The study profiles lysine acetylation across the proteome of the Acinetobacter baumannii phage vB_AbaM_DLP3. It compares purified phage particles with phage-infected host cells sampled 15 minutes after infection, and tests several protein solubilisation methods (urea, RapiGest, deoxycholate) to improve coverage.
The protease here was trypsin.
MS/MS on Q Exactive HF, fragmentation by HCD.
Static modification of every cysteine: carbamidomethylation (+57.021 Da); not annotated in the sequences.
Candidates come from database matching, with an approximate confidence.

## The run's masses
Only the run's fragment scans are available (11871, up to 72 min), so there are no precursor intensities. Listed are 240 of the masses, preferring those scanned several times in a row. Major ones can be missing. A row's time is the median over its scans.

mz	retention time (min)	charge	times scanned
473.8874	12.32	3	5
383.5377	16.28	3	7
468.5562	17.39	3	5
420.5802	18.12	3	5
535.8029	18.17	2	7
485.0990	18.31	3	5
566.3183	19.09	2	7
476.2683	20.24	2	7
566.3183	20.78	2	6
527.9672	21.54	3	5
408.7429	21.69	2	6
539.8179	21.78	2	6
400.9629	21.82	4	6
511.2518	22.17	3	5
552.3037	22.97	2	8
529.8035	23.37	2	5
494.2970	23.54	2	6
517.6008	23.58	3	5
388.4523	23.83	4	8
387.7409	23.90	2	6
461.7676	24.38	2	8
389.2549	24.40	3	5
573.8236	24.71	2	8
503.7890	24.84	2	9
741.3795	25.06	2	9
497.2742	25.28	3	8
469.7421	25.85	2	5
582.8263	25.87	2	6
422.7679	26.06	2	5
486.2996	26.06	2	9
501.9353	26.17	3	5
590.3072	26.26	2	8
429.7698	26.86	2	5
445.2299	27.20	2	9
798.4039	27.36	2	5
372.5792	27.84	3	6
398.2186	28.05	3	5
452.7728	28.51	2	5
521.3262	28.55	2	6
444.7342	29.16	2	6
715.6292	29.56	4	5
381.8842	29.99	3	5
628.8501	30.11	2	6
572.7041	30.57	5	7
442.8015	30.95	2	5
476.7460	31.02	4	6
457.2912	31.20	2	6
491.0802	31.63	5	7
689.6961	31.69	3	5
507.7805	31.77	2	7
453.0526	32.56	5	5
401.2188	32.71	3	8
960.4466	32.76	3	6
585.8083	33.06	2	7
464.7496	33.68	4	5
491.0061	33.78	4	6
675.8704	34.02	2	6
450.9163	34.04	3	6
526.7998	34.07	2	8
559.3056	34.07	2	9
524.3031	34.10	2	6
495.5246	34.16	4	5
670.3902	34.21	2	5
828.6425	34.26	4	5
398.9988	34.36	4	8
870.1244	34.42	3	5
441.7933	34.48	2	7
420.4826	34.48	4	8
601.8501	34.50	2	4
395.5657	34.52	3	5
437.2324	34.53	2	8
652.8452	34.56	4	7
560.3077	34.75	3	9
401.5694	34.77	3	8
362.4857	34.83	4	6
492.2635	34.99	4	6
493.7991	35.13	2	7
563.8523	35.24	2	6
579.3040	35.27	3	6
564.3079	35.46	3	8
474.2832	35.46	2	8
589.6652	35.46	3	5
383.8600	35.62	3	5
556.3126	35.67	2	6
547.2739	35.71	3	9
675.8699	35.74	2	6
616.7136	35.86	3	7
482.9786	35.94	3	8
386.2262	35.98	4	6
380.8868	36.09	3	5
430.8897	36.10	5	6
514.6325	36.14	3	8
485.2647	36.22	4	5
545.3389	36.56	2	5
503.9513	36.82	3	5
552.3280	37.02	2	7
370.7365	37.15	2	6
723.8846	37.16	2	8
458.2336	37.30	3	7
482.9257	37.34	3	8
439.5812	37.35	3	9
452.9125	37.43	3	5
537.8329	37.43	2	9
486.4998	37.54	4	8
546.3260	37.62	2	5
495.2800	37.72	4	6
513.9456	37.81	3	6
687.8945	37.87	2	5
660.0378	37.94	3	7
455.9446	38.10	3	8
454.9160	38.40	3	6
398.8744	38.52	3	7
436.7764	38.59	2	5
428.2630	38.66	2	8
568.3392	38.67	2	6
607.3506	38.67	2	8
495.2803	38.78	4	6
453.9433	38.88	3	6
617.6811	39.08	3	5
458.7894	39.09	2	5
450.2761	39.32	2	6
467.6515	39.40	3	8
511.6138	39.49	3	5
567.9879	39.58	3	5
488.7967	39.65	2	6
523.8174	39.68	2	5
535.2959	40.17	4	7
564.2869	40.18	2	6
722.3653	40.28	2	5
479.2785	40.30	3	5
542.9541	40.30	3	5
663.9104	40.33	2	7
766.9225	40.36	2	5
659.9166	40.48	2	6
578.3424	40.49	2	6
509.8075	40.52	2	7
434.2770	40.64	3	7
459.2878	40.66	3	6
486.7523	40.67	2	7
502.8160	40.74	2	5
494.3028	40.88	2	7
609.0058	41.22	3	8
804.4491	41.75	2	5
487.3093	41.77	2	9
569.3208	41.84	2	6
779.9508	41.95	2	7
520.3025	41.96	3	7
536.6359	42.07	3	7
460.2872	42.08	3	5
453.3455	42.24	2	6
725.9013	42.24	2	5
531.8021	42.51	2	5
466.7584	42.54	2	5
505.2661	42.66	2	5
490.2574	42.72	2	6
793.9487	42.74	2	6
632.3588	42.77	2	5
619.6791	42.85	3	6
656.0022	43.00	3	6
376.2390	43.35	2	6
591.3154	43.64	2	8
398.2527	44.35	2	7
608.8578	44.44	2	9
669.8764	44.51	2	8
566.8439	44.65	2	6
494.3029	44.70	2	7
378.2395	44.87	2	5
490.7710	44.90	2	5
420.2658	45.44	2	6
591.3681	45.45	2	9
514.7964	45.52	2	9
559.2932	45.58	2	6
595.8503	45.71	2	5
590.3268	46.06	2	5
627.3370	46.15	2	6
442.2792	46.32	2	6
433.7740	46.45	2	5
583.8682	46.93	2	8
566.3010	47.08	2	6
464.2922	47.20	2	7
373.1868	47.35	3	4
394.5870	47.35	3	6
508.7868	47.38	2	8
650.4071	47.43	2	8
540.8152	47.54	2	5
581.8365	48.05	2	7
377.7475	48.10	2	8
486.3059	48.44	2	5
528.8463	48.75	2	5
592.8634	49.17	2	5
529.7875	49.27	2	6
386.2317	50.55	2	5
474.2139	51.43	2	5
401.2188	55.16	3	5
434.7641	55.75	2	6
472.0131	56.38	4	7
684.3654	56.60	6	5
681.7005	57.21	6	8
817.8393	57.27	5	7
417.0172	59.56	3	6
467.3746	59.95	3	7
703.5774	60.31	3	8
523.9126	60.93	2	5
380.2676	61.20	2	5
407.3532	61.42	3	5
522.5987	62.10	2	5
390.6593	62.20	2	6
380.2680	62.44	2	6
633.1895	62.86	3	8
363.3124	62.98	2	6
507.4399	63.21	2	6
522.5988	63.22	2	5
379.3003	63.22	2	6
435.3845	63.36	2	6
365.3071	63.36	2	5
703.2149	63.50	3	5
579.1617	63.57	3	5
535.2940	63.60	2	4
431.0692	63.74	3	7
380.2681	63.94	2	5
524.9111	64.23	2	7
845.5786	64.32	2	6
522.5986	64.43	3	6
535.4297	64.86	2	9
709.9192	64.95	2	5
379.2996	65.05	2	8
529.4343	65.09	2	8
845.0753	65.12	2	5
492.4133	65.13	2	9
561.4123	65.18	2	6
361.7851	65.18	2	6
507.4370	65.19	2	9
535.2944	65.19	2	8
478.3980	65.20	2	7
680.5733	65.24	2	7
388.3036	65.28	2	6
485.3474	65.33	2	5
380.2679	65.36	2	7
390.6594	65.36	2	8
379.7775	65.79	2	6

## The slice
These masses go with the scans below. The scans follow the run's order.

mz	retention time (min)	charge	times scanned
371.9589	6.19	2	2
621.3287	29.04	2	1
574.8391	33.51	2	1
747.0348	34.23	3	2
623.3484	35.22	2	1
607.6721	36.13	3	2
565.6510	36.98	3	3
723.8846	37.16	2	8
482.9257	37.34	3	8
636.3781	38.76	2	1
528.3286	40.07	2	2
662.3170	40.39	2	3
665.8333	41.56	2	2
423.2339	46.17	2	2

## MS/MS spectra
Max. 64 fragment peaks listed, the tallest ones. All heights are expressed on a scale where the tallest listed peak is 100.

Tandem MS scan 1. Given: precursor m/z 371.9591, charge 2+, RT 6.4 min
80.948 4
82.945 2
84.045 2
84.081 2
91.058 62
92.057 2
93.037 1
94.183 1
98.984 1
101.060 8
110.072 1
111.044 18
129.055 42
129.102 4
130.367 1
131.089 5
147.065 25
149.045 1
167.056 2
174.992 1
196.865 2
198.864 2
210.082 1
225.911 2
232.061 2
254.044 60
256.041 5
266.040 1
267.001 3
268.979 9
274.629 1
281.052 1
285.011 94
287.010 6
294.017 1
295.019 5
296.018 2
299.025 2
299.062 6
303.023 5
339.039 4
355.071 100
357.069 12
Ions assigned: none made
Leading candidate: none found

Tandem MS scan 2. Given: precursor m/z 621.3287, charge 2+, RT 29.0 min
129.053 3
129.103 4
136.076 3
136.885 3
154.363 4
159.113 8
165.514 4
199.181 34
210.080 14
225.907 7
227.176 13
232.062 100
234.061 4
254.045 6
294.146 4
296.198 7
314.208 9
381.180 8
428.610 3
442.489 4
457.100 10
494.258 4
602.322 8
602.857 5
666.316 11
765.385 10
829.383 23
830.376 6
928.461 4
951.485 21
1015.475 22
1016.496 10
Ions assigned: y2+ 294.146, y3+ 381.180, y4+ 494.258, y6+ 666.316, y7+ 829.383, y8+ 928.461, y9+ 1015.475, b2+ 227.176, b3+ 314.208, y1-H2O+ 129.103, y9-CH4SO+ 951.485, b3-H2O+ 296.198, a2+ 199.181, Y immonium 136.076
Leading candidate: LLSVYGDISM(ox)K
ID confidence: 0.99
Other contenders: -

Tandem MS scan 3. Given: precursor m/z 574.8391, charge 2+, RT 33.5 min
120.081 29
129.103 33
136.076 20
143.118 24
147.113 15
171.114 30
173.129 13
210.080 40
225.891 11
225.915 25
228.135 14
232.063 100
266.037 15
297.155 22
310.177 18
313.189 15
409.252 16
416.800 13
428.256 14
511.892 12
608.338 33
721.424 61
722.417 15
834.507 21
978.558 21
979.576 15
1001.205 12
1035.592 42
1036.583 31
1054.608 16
Ions assigned: y1+ 147.113, y2+ 310.177, y3+ 409.252, y5+ 608.338, y6+ 721.424, y7+ 834.507, y9+ 978.558, y10+ 1035.592, b2+ 171.114, b3+ 228.135, b5+ 428.256, y1-H2O+ 129.103, b4-H2O+ 297.155, b8-H2O+ 722.417, a2+ 143.118, internal LAQ 313.189, Y immonium 136.076
Leading candidate: LGGSILAQVYK
ID confidence: 0.99
Other contenders: -

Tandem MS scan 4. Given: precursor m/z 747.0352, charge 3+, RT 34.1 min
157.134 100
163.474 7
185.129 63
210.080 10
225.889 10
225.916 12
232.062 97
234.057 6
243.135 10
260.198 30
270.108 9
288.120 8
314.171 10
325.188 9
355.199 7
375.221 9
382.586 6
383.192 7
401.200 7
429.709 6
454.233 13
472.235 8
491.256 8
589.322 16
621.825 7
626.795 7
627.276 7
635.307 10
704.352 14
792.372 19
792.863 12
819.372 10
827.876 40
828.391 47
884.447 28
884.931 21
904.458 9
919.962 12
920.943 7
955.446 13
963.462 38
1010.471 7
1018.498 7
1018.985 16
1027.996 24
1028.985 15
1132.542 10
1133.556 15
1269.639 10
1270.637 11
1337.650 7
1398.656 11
Ions assigned: y2+ 260.198, y3+ 375.221, y5+ 589.322, y6+ 704.352, y8+ 904.458, y9+ 1018.498, y10+ 1132.542, y11++ 635.307, y12+ 1398.656, y14++ 792.372, y15++ 827.876, y17++ 919.962, y18++ 963.462, y19++ 1027.996, b2+ 185.129, b3+ 314.171, b4+ 401.200, b5+ 472.235, y11-NH3++ 626.795, y15-NH3++ 819.372, y19-H2O++ 1018.985, b4-H2O+ 383.192, b5-H2O+ 454.233, a2+ 157.134, internal LE 243.135, internal ESA-H2O 270.108, internal ESA 288.120
Leading candidate: ALESAIANAEHNNSLDVDDLK
ID confidence: 0.99
Other contenders: -

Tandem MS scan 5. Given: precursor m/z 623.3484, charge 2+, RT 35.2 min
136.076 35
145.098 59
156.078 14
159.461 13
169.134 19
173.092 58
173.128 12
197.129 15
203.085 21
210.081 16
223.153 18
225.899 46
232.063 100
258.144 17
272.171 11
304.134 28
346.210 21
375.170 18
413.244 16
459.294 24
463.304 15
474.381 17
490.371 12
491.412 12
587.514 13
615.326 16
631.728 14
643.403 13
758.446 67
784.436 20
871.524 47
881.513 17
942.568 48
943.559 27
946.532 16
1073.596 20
Ions assigned: y3+ 346.210, y4+ 459.294, y6+ 643.403, y7+ 758.446, y8+ 871.524, y9+ 942.568, y10+ 1073.596, b2+ 173.092, b3+ 304.134, b4+ 375.170, y2-NH3+ 258.144, a2+ 145.098, internal AM 203.085, internal IDAI 413.244
Leading candidate: TAMAIDAIIAQK
ID confidence: 0.50
Other contenders: TAMALDAIIAQK, 0.50
Leucine and isoleucine cannot be told apart here.

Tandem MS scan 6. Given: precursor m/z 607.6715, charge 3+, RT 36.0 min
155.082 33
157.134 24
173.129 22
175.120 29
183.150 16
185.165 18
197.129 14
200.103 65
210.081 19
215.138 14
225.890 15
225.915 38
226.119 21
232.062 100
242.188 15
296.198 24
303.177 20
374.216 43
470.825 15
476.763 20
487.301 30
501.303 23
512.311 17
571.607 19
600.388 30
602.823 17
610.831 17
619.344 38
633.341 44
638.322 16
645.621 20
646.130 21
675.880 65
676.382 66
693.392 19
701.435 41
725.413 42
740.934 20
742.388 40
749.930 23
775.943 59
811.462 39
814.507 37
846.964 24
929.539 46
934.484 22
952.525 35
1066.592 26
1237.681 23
Ions assigned: y1+ 175.120, y3+ 303.177, y4+ 374.216, y5+ 487.301, y6+ 600.388, y7+ 701.435, y8+ 814.507, y9+ 929.539, y10+ 1066.592, y12+ 1237.681, y12++ 619.344, y13++ 675.880, y14++ 725.413, y15++ 775.943, y16++ 811.462, y17++ 846.964, b3+ 200.103, y12-NH3++ 610.831, internal LT-H2O 197.129, internal LT 215.138, y13++ M+1 676.382
Leading candidate: GAAATVLGNHDLTLIAGAR
ID confidence: 0.99
Other contenders: -

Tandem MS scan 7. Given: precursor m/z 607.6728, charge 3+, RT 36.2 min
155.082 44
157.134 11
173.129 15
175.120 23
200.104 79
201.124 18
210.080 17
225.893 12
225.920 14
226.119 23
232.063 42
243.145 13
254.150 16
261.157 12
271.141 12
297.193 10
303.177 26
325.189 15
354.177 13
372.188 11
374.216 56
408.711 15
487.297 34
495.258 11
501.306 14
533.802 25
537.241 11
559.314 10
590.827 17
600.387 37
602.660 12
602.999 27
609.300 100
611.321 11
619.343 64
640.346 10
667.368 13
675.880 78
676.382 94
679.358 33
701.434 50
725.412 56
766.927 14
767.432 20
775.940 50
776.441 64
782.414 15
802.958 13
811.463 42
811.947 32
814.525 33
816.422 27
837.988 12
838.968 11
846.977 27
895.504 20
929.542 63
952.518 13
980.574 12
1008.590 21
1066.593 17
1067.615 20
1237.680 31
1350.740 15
Same precursor as scan 6 and at about the same time. Recurring here: scan 6's y10+, y12+, y12++, y13++, y14++, y15++, y16++ and y17++.
Ions assigned: y1+ 175.120, y3+ 303.177, y4+ 374.216, y5+ 487.297, y6+ 600.387, y7+ 701.434, y8+ 814.525, y9+ 929.542, y10+ 1066.593, y10++ 533.802, y11++ 590.827, y12+ 1237.680, y12++ 619.343, y13+ 1350.740, y13++ 675.880, y14++ 725.412, y15++ 775.940, y16++ 811.463, y17++ 846.977, b3+ 200.104, b4+ 271.141, b5+ 372.188, b13++ 611.321, y13-NH3++ 667.368, y15-H2O++ 766.927, y15-NH3++ 767.432, b5-H2O+ 354.177, a4+ 243.145, internal TV-CO 173.129, internal TV 201.124, y13++ M+1 676.382, y15++ M+1 776.441
Leading candidate: GAAATVLGNHDLTLIAGAR
ID confidence: 0.99
Other contenders: -

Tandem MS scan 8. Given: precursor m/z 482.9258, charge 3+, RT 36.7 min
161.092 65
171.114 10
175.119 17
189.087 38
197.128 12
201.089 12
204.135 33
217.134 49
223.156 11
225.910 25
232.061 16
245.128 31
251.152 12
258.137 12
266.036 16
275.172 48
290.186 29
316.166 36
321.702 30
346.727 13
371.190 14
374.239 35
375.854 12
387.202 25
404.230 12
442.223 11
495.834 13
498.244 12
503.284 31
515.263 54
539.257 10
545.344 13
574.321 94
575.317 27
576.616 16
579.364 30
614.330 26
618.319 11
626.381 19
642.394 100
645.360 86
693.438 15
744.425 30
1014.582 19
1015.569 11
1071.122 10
Ions assigned: y2+ 204.135, y3+ 275.172, y4+ 374.239, y5+ 503.284, y6+ 574.321, y7+ 645.360, y8+ 744.425, b2+ 189.087, a2+ 161.092, internal PFA 316.166, internal VAAE 371.190, internal PFAA 387.202, internal PFAAQ 515.263, internal PFAAQV 614.330
Leading candidate: STPFAAQVAAEVAGK
ID confidence: 0.99
Other contenders: -

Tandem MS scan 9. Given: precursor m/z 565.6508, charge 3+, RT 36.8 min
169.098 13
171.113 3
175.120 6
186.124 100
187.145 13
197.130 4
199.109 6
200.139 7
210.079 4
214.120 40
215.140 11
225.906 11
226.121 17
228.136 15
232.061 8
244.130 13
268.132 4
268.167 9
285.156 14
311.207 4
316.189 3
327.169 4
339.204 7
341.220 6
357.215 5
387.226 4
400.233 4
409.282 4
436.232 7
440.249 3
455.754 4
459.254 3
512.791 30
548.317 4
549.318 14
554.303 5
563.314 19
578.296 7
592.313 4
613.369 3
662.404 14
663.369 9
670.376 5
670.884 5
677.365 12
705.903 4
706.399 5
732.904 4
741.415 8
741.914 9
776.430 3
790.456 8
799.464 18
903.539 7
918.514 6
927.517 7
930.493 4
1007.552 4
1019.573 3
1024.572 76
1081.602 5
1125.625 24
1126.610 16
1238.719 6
Ions assigned: y1+ 175.120, y3+ 436.232, y4+ 549.318, y5+ 662.404, y6+ 799.464, y6++ 400.233, y7+ 927.517, y8+ 1024.572, y8++ 512.791, y9+ 1125.625, y9++ 563.314, y10+ 1238.719, y11++ 670.376, y12++ 705.903, y13++ 741.415, b2+ 214.120, b3+ 285.156, y7-NH3++ 455.754, y8-NH3+ 1007.552, y9-H2O++ 554.303, y13-NH3++ 732.904, b3-NH3+ 268.132, a2+ 186.124, internal VA 171.113, internal TI-CO 187.145, internal TI-H2O 197.130, internal TP 199.109, internal TI 215.140, internal PQ 226.121, internal AAT 244.130, internal TIT 316.189, internal TPQ 327.169, internal AATI 357.215, internal ATIT 387.226, internal ITPQ 440.249, y11++ M+1 670.884, y12++ M+1 706.399, y13++ M+1 741.914
Leading candidate: NVAATITPQHLLFNR
ID confidence: 0.99
Other contenders: -

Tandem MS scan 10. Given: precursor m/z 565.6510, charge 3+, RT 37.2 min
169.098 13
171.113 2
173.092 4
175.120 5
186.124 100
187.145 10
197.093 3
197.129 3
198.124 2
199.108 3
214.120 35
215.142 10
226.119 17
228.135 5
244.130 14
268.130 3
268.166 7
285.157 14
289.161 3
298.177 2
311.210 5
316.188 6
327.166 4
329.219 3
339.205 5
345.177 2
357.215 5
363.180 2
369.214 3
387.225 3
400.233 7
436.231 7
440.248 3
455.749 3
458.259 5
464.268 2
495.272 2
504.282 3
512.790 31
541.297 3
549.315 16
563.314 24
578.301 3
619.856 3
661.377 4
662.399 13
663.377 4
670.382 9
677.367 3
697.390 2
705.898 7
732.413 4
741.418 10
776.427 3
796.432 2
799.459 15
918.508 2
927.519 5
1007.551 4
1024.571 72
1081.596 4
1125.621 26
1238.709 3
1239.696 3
The same precursor as scan 9 and at about the same time. Recurring here: scan 9's y8+, y8++, y9+, y9++, y10+, y11++, y12++ and y13++.
Ions assigned: y1+ 175.120, y2+ 289.161, y3+ 436.231, y4+ 549.315, y5+ 662.399, y6+ 799.459, y6++ 400.233, y7+ 927.519, y7++ 464.268, y8+ 1024.571, y8++ 512.790, y9+ 1125.621, y9++ 563.314, y10+ 1238.709, y10++ 619.856, y11++ 670.382, y12++ 705.898, y13++ 741.418, b2+ 214.120, b3+ 285.157, y7-NH3++ 455.749, y8-NH3+ 1007.551, y11-H2O++ 661.377, y12-NH3++ 697.390, y13-H2O++ 732.413, b2-NH3+ 197.093, b3-NH3+ 268.130, a2+ 186.124, internal VA 171.113, internal AT 173.092, internal TI-CO 187.145, internal TI-H2O 197.129, internal PQ-CO 198.124, internal TP 199.108, internal TI 215.142, internal PQ 226.119, internal AAT 244.130, internal TIT-H2O 298.177, internal TIT 316.188, internal TPQ 327.166, internal AATI 357.215, internal PQH 363.180, internal ATIT 387.225, internal ITPQ 440.248
Leading candidate: NVAATITPQHLLFNR
ID confidence: 0.99
Other contenders: -

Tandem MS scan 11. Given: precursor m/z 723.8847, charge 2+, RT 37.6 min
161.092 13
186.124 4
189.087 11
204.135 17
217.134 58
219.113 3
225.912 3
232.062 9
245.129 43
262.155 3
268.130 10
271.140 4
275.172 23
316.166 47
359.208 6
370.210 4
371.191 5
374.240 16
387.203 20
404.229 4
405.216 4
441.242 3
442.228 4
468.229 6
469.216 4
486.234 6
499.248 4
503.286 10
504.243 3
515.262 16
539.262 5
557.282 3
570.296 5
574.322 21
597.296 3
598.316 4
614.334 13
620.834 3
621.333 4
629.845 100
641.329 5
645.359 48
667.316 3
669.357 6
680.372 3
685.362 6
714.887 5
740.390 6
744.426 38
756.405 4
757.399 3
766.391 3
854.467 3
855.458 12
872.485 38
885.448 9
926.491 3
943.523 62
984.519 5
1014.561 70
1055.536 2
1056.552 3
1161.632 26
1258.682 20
Same neutral mass as scan 8, in a different charge state. The peaks in common include that scan's b2+, y2+, y3+, y4+, y5+, y6+, y7+ and y8+.
Ions assigned: y2+ 204.135, y3+ 275.172, y4+ 374.240, y5+ 503.286, y6+ 574.322, y7+ 645.359, y8+ 744.426, y9+ 872.485, y10+ 943.523, y11+ 1014.561, y12+ 1161.632, y13+ 1258.682, y13++ 629.845, y14++ 680.372, b2+ 189.087, b5+ 504.243, y2-H2O+ 186.124, y9-H2O+ 854.467, y9-NH3+ 855.458, y13-H2O++ 620.834, y13-NH3++ 621.333, b3-H2O+ 268.130, b5-H2O+ 486.234, a2+ 161.092, internal PF-CO 217.134, internal FA 219.113, internal PF 245.129, internal AAQ 271.140, internal PFA 316.166, internal AAQV 370.210, internal VAAE 371.191, internal PFAA 387.203, internal PFAAQ 515.262, internal PFAAQV 614.334
Leading candidate: STPFAAQVAAEVAGK
ID confidence: 0.99
Other contenders: -

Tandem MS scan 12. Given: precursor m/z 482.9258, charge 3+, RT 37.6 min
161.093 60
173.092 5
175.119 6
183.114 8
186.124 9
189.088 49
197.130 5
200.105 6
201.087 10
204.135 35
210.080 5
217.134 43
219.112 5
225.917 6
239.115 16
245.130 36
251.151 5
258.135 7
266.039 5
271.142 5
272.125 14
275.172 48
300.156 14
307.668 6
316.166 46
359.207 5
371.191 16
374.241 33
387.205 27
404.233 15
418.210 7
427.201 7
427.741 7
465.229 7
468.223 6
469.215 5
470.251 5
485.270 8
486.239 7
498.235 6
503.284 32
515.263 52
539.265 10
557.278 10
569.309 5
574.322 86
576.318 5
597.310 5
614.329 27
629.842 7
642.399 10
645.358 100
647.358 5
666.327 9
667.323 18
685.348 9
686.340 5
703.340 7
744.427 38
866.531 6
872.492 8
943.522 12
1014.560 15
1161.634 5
The same precursor as scan 8. The peaks in common include scan 8's b2+, y2+, y3+, y4+, y5+, y6+, y7+ and y8+.
Ions assigned: y2+ 204.135, y3+ 275.172, y4+ 374.241, y5+ 503.284, y6+ 574.322, y7+ 645.358, y8+ 744.427, y9+ 872.492, y10+ 943.522, y11+ 1014.560, y12+ 1161.634, y13++ 629.842, b2+ 189.088, b7+ 703.340, y2-H2O+ 186.124, y5-H2O+ 485.270, y9-H2O++ 427.741, b5-H2O+ 486.239, b6-H2O+ 557.278, a2+ 161.093, internal AE-CO 173.092, internal AQ 200.105, internal AE 201.087, internal PF-CO 217.134, internal FA 219.112, internal PF 245.130, internal AAQ 271.142, internal AAE 272.125, internal AEV 300.156, internal PFA 316.166, internal VAAE 371.191, internal PFAA 387.205, internal FAAQ 418.210, internal PFAAQ 515.263, internal PFAAQV 614.329
Leading candidate: STPFAAQVAAEVAGK
ID confidence: 0.99
Other contenders: -

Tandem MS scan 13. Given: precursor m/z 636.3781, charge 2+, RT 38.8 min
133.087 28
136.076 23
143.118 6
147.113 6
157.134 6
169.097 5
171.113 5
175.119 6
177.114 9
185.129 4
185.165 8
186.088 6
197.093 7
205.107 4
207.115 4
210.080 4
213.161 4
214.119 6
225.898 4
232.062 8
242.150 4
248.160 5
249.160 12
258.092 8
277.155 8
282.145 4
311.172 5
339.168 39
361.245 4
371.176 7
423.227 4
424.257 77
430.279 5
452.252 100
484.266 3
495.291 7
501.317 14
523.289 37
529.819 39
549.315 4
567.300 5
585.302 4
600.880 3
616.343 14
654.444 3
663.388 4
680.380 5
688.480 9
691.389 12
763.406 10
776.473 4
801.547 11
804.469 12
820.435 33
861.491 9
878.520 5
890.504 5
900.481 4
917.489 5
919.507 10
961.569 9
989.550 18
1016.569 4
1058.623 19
Ions assigned: y1+ 147.113, y2+ 248.160, y3+ 361.245, y7+ 801.547, y8+ 961.569, y9+ 1058.623, y9++ 529.819, b2+ 214.119, b3+ 311.172, b2-NH3+ 197.093
Leading candidate: VNPCIITIITK
ID confidence: 0.70
Other contenders: -

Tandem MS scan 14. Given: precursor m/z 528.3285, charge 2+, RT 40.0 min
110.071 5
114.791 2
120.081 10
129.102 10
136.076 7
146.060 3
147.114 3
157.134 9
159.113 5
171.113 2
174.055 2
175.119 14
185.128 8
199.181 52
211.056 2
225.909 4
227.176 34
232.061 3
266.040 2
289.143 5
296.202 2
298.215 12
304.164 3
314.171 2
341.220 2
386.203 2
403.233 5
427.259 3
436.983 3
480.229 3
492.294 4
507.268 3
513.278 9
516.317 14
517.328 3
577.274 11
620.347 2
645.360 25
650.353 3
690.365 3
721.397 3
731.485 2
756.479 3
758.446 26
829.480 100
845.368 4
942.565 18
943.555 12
Ions assigned: y1+ 175.119, y2+ 304.164, y3+ 403.233, y4+ 516.317, y5+ 645.360, y6+ 758.446, y7+ 829.480, y8+ 942.565, b2+ 227.176, b3+ 298.215, y3-NH3+ 386.203, a2+ 199.181, internal LA-CO 157.134, internal LA 185.128, internal ALE 314.171, internal LALE 427.259
Leading candidate: ILALELVER
ID confidence: 0.99
Other contenders: -

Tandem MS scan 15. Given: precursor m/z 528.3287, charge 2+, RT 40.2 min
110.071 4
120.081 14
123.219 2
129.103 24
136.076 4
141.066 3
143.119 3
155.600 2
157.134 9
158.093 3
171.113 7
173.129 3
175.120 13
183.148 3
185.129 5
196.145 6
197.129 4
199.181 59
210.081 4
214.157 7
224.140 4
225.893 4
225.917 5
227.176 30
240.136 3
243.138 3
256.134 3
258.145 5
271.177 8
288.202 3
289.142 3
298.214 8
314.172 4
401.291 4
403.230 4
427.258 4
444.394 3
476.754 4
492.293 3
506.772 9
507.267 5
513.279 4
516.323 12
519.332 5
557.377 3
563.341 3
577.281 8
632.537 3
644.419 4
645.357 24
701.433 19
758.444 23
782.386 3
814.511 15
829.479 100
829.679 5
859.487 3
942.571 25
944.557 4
The same precursor as scan 14 and at about the same time. The peaks in common include scan 14's b3+, y1+, y3+, y4+, y5+, y6+, y7+ and y8+.
Ions assigned: y1+ 175.120, y3+ 403.230, y4+ 516.323, y5+ 645.357, y6+ 758.444, y7+ 829.479, y8+ 942.571, b2+ 227.176, b3+ 298.214, y1-NH3+ 158.093, y5-H2O++ 314.172, a2+ 199.181, internal LA-CO 157.134, internal LA 185.129, internal LALE 427.258
Leading candidate: ILALELVER
ID confidence: 0.99
Other contenders: -

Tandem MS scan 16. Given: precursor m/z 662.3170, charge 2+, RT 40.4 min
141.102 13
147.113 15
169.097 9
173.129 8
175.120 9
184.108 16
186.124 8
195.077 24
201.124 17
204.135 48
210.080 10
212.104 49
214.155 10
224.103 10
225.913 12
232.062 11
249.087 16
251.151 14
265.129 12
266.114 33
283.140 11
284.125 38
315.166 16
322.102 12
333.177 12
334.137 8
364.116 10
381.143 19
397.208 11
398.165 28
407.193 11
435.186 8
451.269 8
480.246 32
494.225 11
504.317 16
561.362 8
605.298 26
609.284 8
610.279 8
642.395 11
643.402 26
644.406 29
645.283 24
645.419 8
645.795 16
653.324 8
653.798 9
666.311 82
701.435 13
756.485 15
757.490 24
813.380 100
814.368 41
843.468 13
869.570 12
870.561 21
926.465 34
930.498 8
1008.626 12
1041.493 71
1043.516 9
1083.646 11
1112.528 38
Ions assigned: y1+ 147.113, y2+ 204.135, y3+ 333.177, y4+ 480.246, y5+ 609.284, y6+ 666.311, y7+ 813.380, y7++ 407.193, y8+ 926.465, y9+ 1041.493, y10+ 1112.528, y11++ 605.298, b2+ 212.104, b3+ 283.140, b4+ 398.165, y2-H2O+ 186.124, y3-H2O+ 315.166, b2-NH3+ 195.077, b3-H2O+ 265.129, b3-NH3+ 266.114, b4-NH3+ 381.143, b5-NH3+ 494.225, a2+ 184.108, precursor-NH3++ 653.798, internal PA-CO 141.102, internal PA 169.097, internal PAD 284.125, internal PADL 397.208
Leading candidate: NPADLFGEFEGK
ID confidence: 0.99
Other contenders: -

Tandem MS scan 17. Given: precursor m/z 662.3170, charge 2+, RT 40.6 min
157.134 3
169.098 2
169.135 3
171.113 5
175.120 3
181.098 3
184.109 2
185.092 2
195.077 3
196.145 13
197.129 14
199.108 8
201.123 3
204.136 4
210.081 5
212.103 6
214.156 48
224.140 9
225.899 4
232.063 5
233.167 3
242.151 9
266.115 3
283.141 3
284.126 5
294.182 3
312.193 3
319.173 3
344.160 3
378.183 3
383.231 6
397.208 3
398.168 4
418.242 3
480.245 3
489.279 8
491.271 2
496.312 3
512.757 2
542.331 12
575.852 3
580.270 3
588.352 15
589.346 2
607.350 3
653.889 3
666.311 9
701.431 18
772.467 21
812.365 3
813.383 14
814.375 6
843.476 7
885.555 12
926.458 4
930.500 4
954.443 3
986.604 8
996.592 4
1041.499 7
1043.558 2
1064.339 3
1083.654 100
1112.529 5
The same precursor as scan 16 and at about the same time. Shared peaks include that scan's b4+, y2+, y4+, y6+, y7+, y8+, y9+ and y10+.
Ions assigned: y2+ 204.136, y4+ 480.245, y6+ 666.311, y7+ 813.383, y8+ 926.458, y9+ 1041.499, y10+ 1112.529, b2+ 212.103, b3+ 283.141, b4+ 398.168, b2-NH3+ 195.077, b3-NH3+ 266.115, a2+ 184.109
Leading candidate: NPADLFGEFEGK
ID confidence: 0.90
Other contenders: -
Apparently also in the isolation window: QIPTLALVAVGSR, 2+, precursor 662.90. Ions: y1+ 175.120, b2+ 242.151, y3+ 319.173, y4+ 418.242, y5+ 489.279, y7+ 701.431, y8+ 772.467, y9+ 885.555, y10+ 986.604, y11+ 1083.654

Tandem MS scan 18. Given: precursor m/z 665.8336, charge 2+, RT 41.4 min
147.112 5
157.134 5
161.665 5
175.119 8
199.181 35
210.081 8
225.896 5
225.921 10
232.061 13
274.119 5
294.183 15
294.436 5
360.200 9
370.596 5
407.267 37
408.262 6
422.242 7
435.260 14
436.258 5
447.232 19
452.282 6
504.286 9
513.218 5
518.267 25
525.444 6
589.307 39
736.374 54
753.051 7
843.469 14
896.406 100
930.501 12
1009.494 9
Ions assigned: y1+ 175.119, y4+ 360.200, y5+ 447.232, y6+ 518.267, y7+ 589.307, y8+ 736.374, y9+ 896.406, y10+ 1009.494, b4+ 435.260, a3+ 294.183, a4+ 407.267
Leading candidate: (pyro)-QPLICFAASGGAR
ID confidence: 0.99
Other contenders: -

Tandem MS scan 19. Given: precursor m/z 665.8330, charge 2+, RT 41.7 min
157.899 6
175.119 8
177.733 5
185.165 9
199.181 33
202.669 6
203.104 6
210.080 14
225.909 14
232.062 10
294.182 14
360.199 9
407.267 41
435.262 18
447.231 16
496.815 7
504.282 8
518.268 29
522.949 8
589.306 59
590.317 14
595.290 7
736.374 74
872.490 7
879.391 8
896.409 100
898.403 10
The same precursor as scan 18 and at about the same time. Recurring here: that scan's b4+, y1+, y4+, y5+, y6+, y7+, y8+ and y9+.
Ions assigned: y1+ 175.119, y4+ 360.199, y5+ 447.231, y6+ 518.268, y7+ 589.306, y8+ 736.374, y9+ 896.409, b4+ 435.262, b5+ 595.290, a3+ 294.182, a4+ 407.267
Leading candidate: (pyro)-QPLICFAASGGAR
ID confidence: 0.99
Other contenders: -

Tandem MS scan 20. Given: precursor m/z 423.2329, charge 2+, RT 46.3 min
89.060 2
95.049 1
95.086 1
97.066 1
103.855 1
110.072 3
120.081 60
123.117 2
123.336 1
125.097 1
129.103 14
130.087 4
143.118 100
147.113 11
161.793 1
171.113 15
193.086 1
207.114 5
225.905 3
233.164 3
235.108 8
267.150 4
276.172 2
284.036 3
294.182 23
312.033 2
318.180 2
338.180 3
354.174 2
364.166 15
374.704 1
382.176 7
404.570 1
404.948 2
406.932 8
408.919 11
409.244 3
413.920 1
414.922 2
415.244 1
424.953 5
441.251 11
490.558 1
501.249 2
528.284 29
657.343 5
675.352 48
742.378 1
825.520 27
Ions assigned: y1+ 147.113, y2+ 294.182, y3+ 441.251, y4+ 528.284, y5+ 675.352, y5++ 338.180, b2+ 171.113, b3+ 318.180, y1-H2O+ 129.103, y1-NH3+ 130.087, y2-H2O+ 276.172, y5-H2O+ 657.343, a2+ 143.118, internal FS-CO 207.114, internal FS 235.108, internal FSF-H2O 364.166, internal FSF 382.176, F immonium 120.081
Leading candidate: GLFSFFK
ID confidence: 0.99
Other contenders: -

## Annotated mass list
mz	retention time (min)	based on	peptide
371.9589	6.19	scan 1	unassigned
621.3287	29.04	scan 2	LLSVYGDISM(ox)K
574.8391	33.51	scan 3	LGGSILAQVYK
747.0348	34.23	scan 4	ALESAIANAEHNNSLDVDDLK
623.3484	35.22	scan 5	TAMAIDAIIAQK (I or L uncertain)
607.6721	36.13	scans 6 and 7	GAAATVLGNHDLTLIAGAR
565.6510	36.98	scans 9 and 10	NVAATITPQHLLFNR
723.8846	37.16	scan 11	STPFAAQVAAEVAGK
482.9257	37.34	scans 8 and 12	STPFAAQVAAEVAGK
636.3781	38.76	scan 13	VNPCIITIITK (uncertain)
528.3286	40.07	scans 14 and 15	ILALELVER
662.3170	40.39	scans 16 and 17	NPADLFGEFEGK
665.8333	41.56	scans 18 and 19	(pyro)-QPLICFAASGGAR
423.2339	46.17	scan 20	GLFSFFK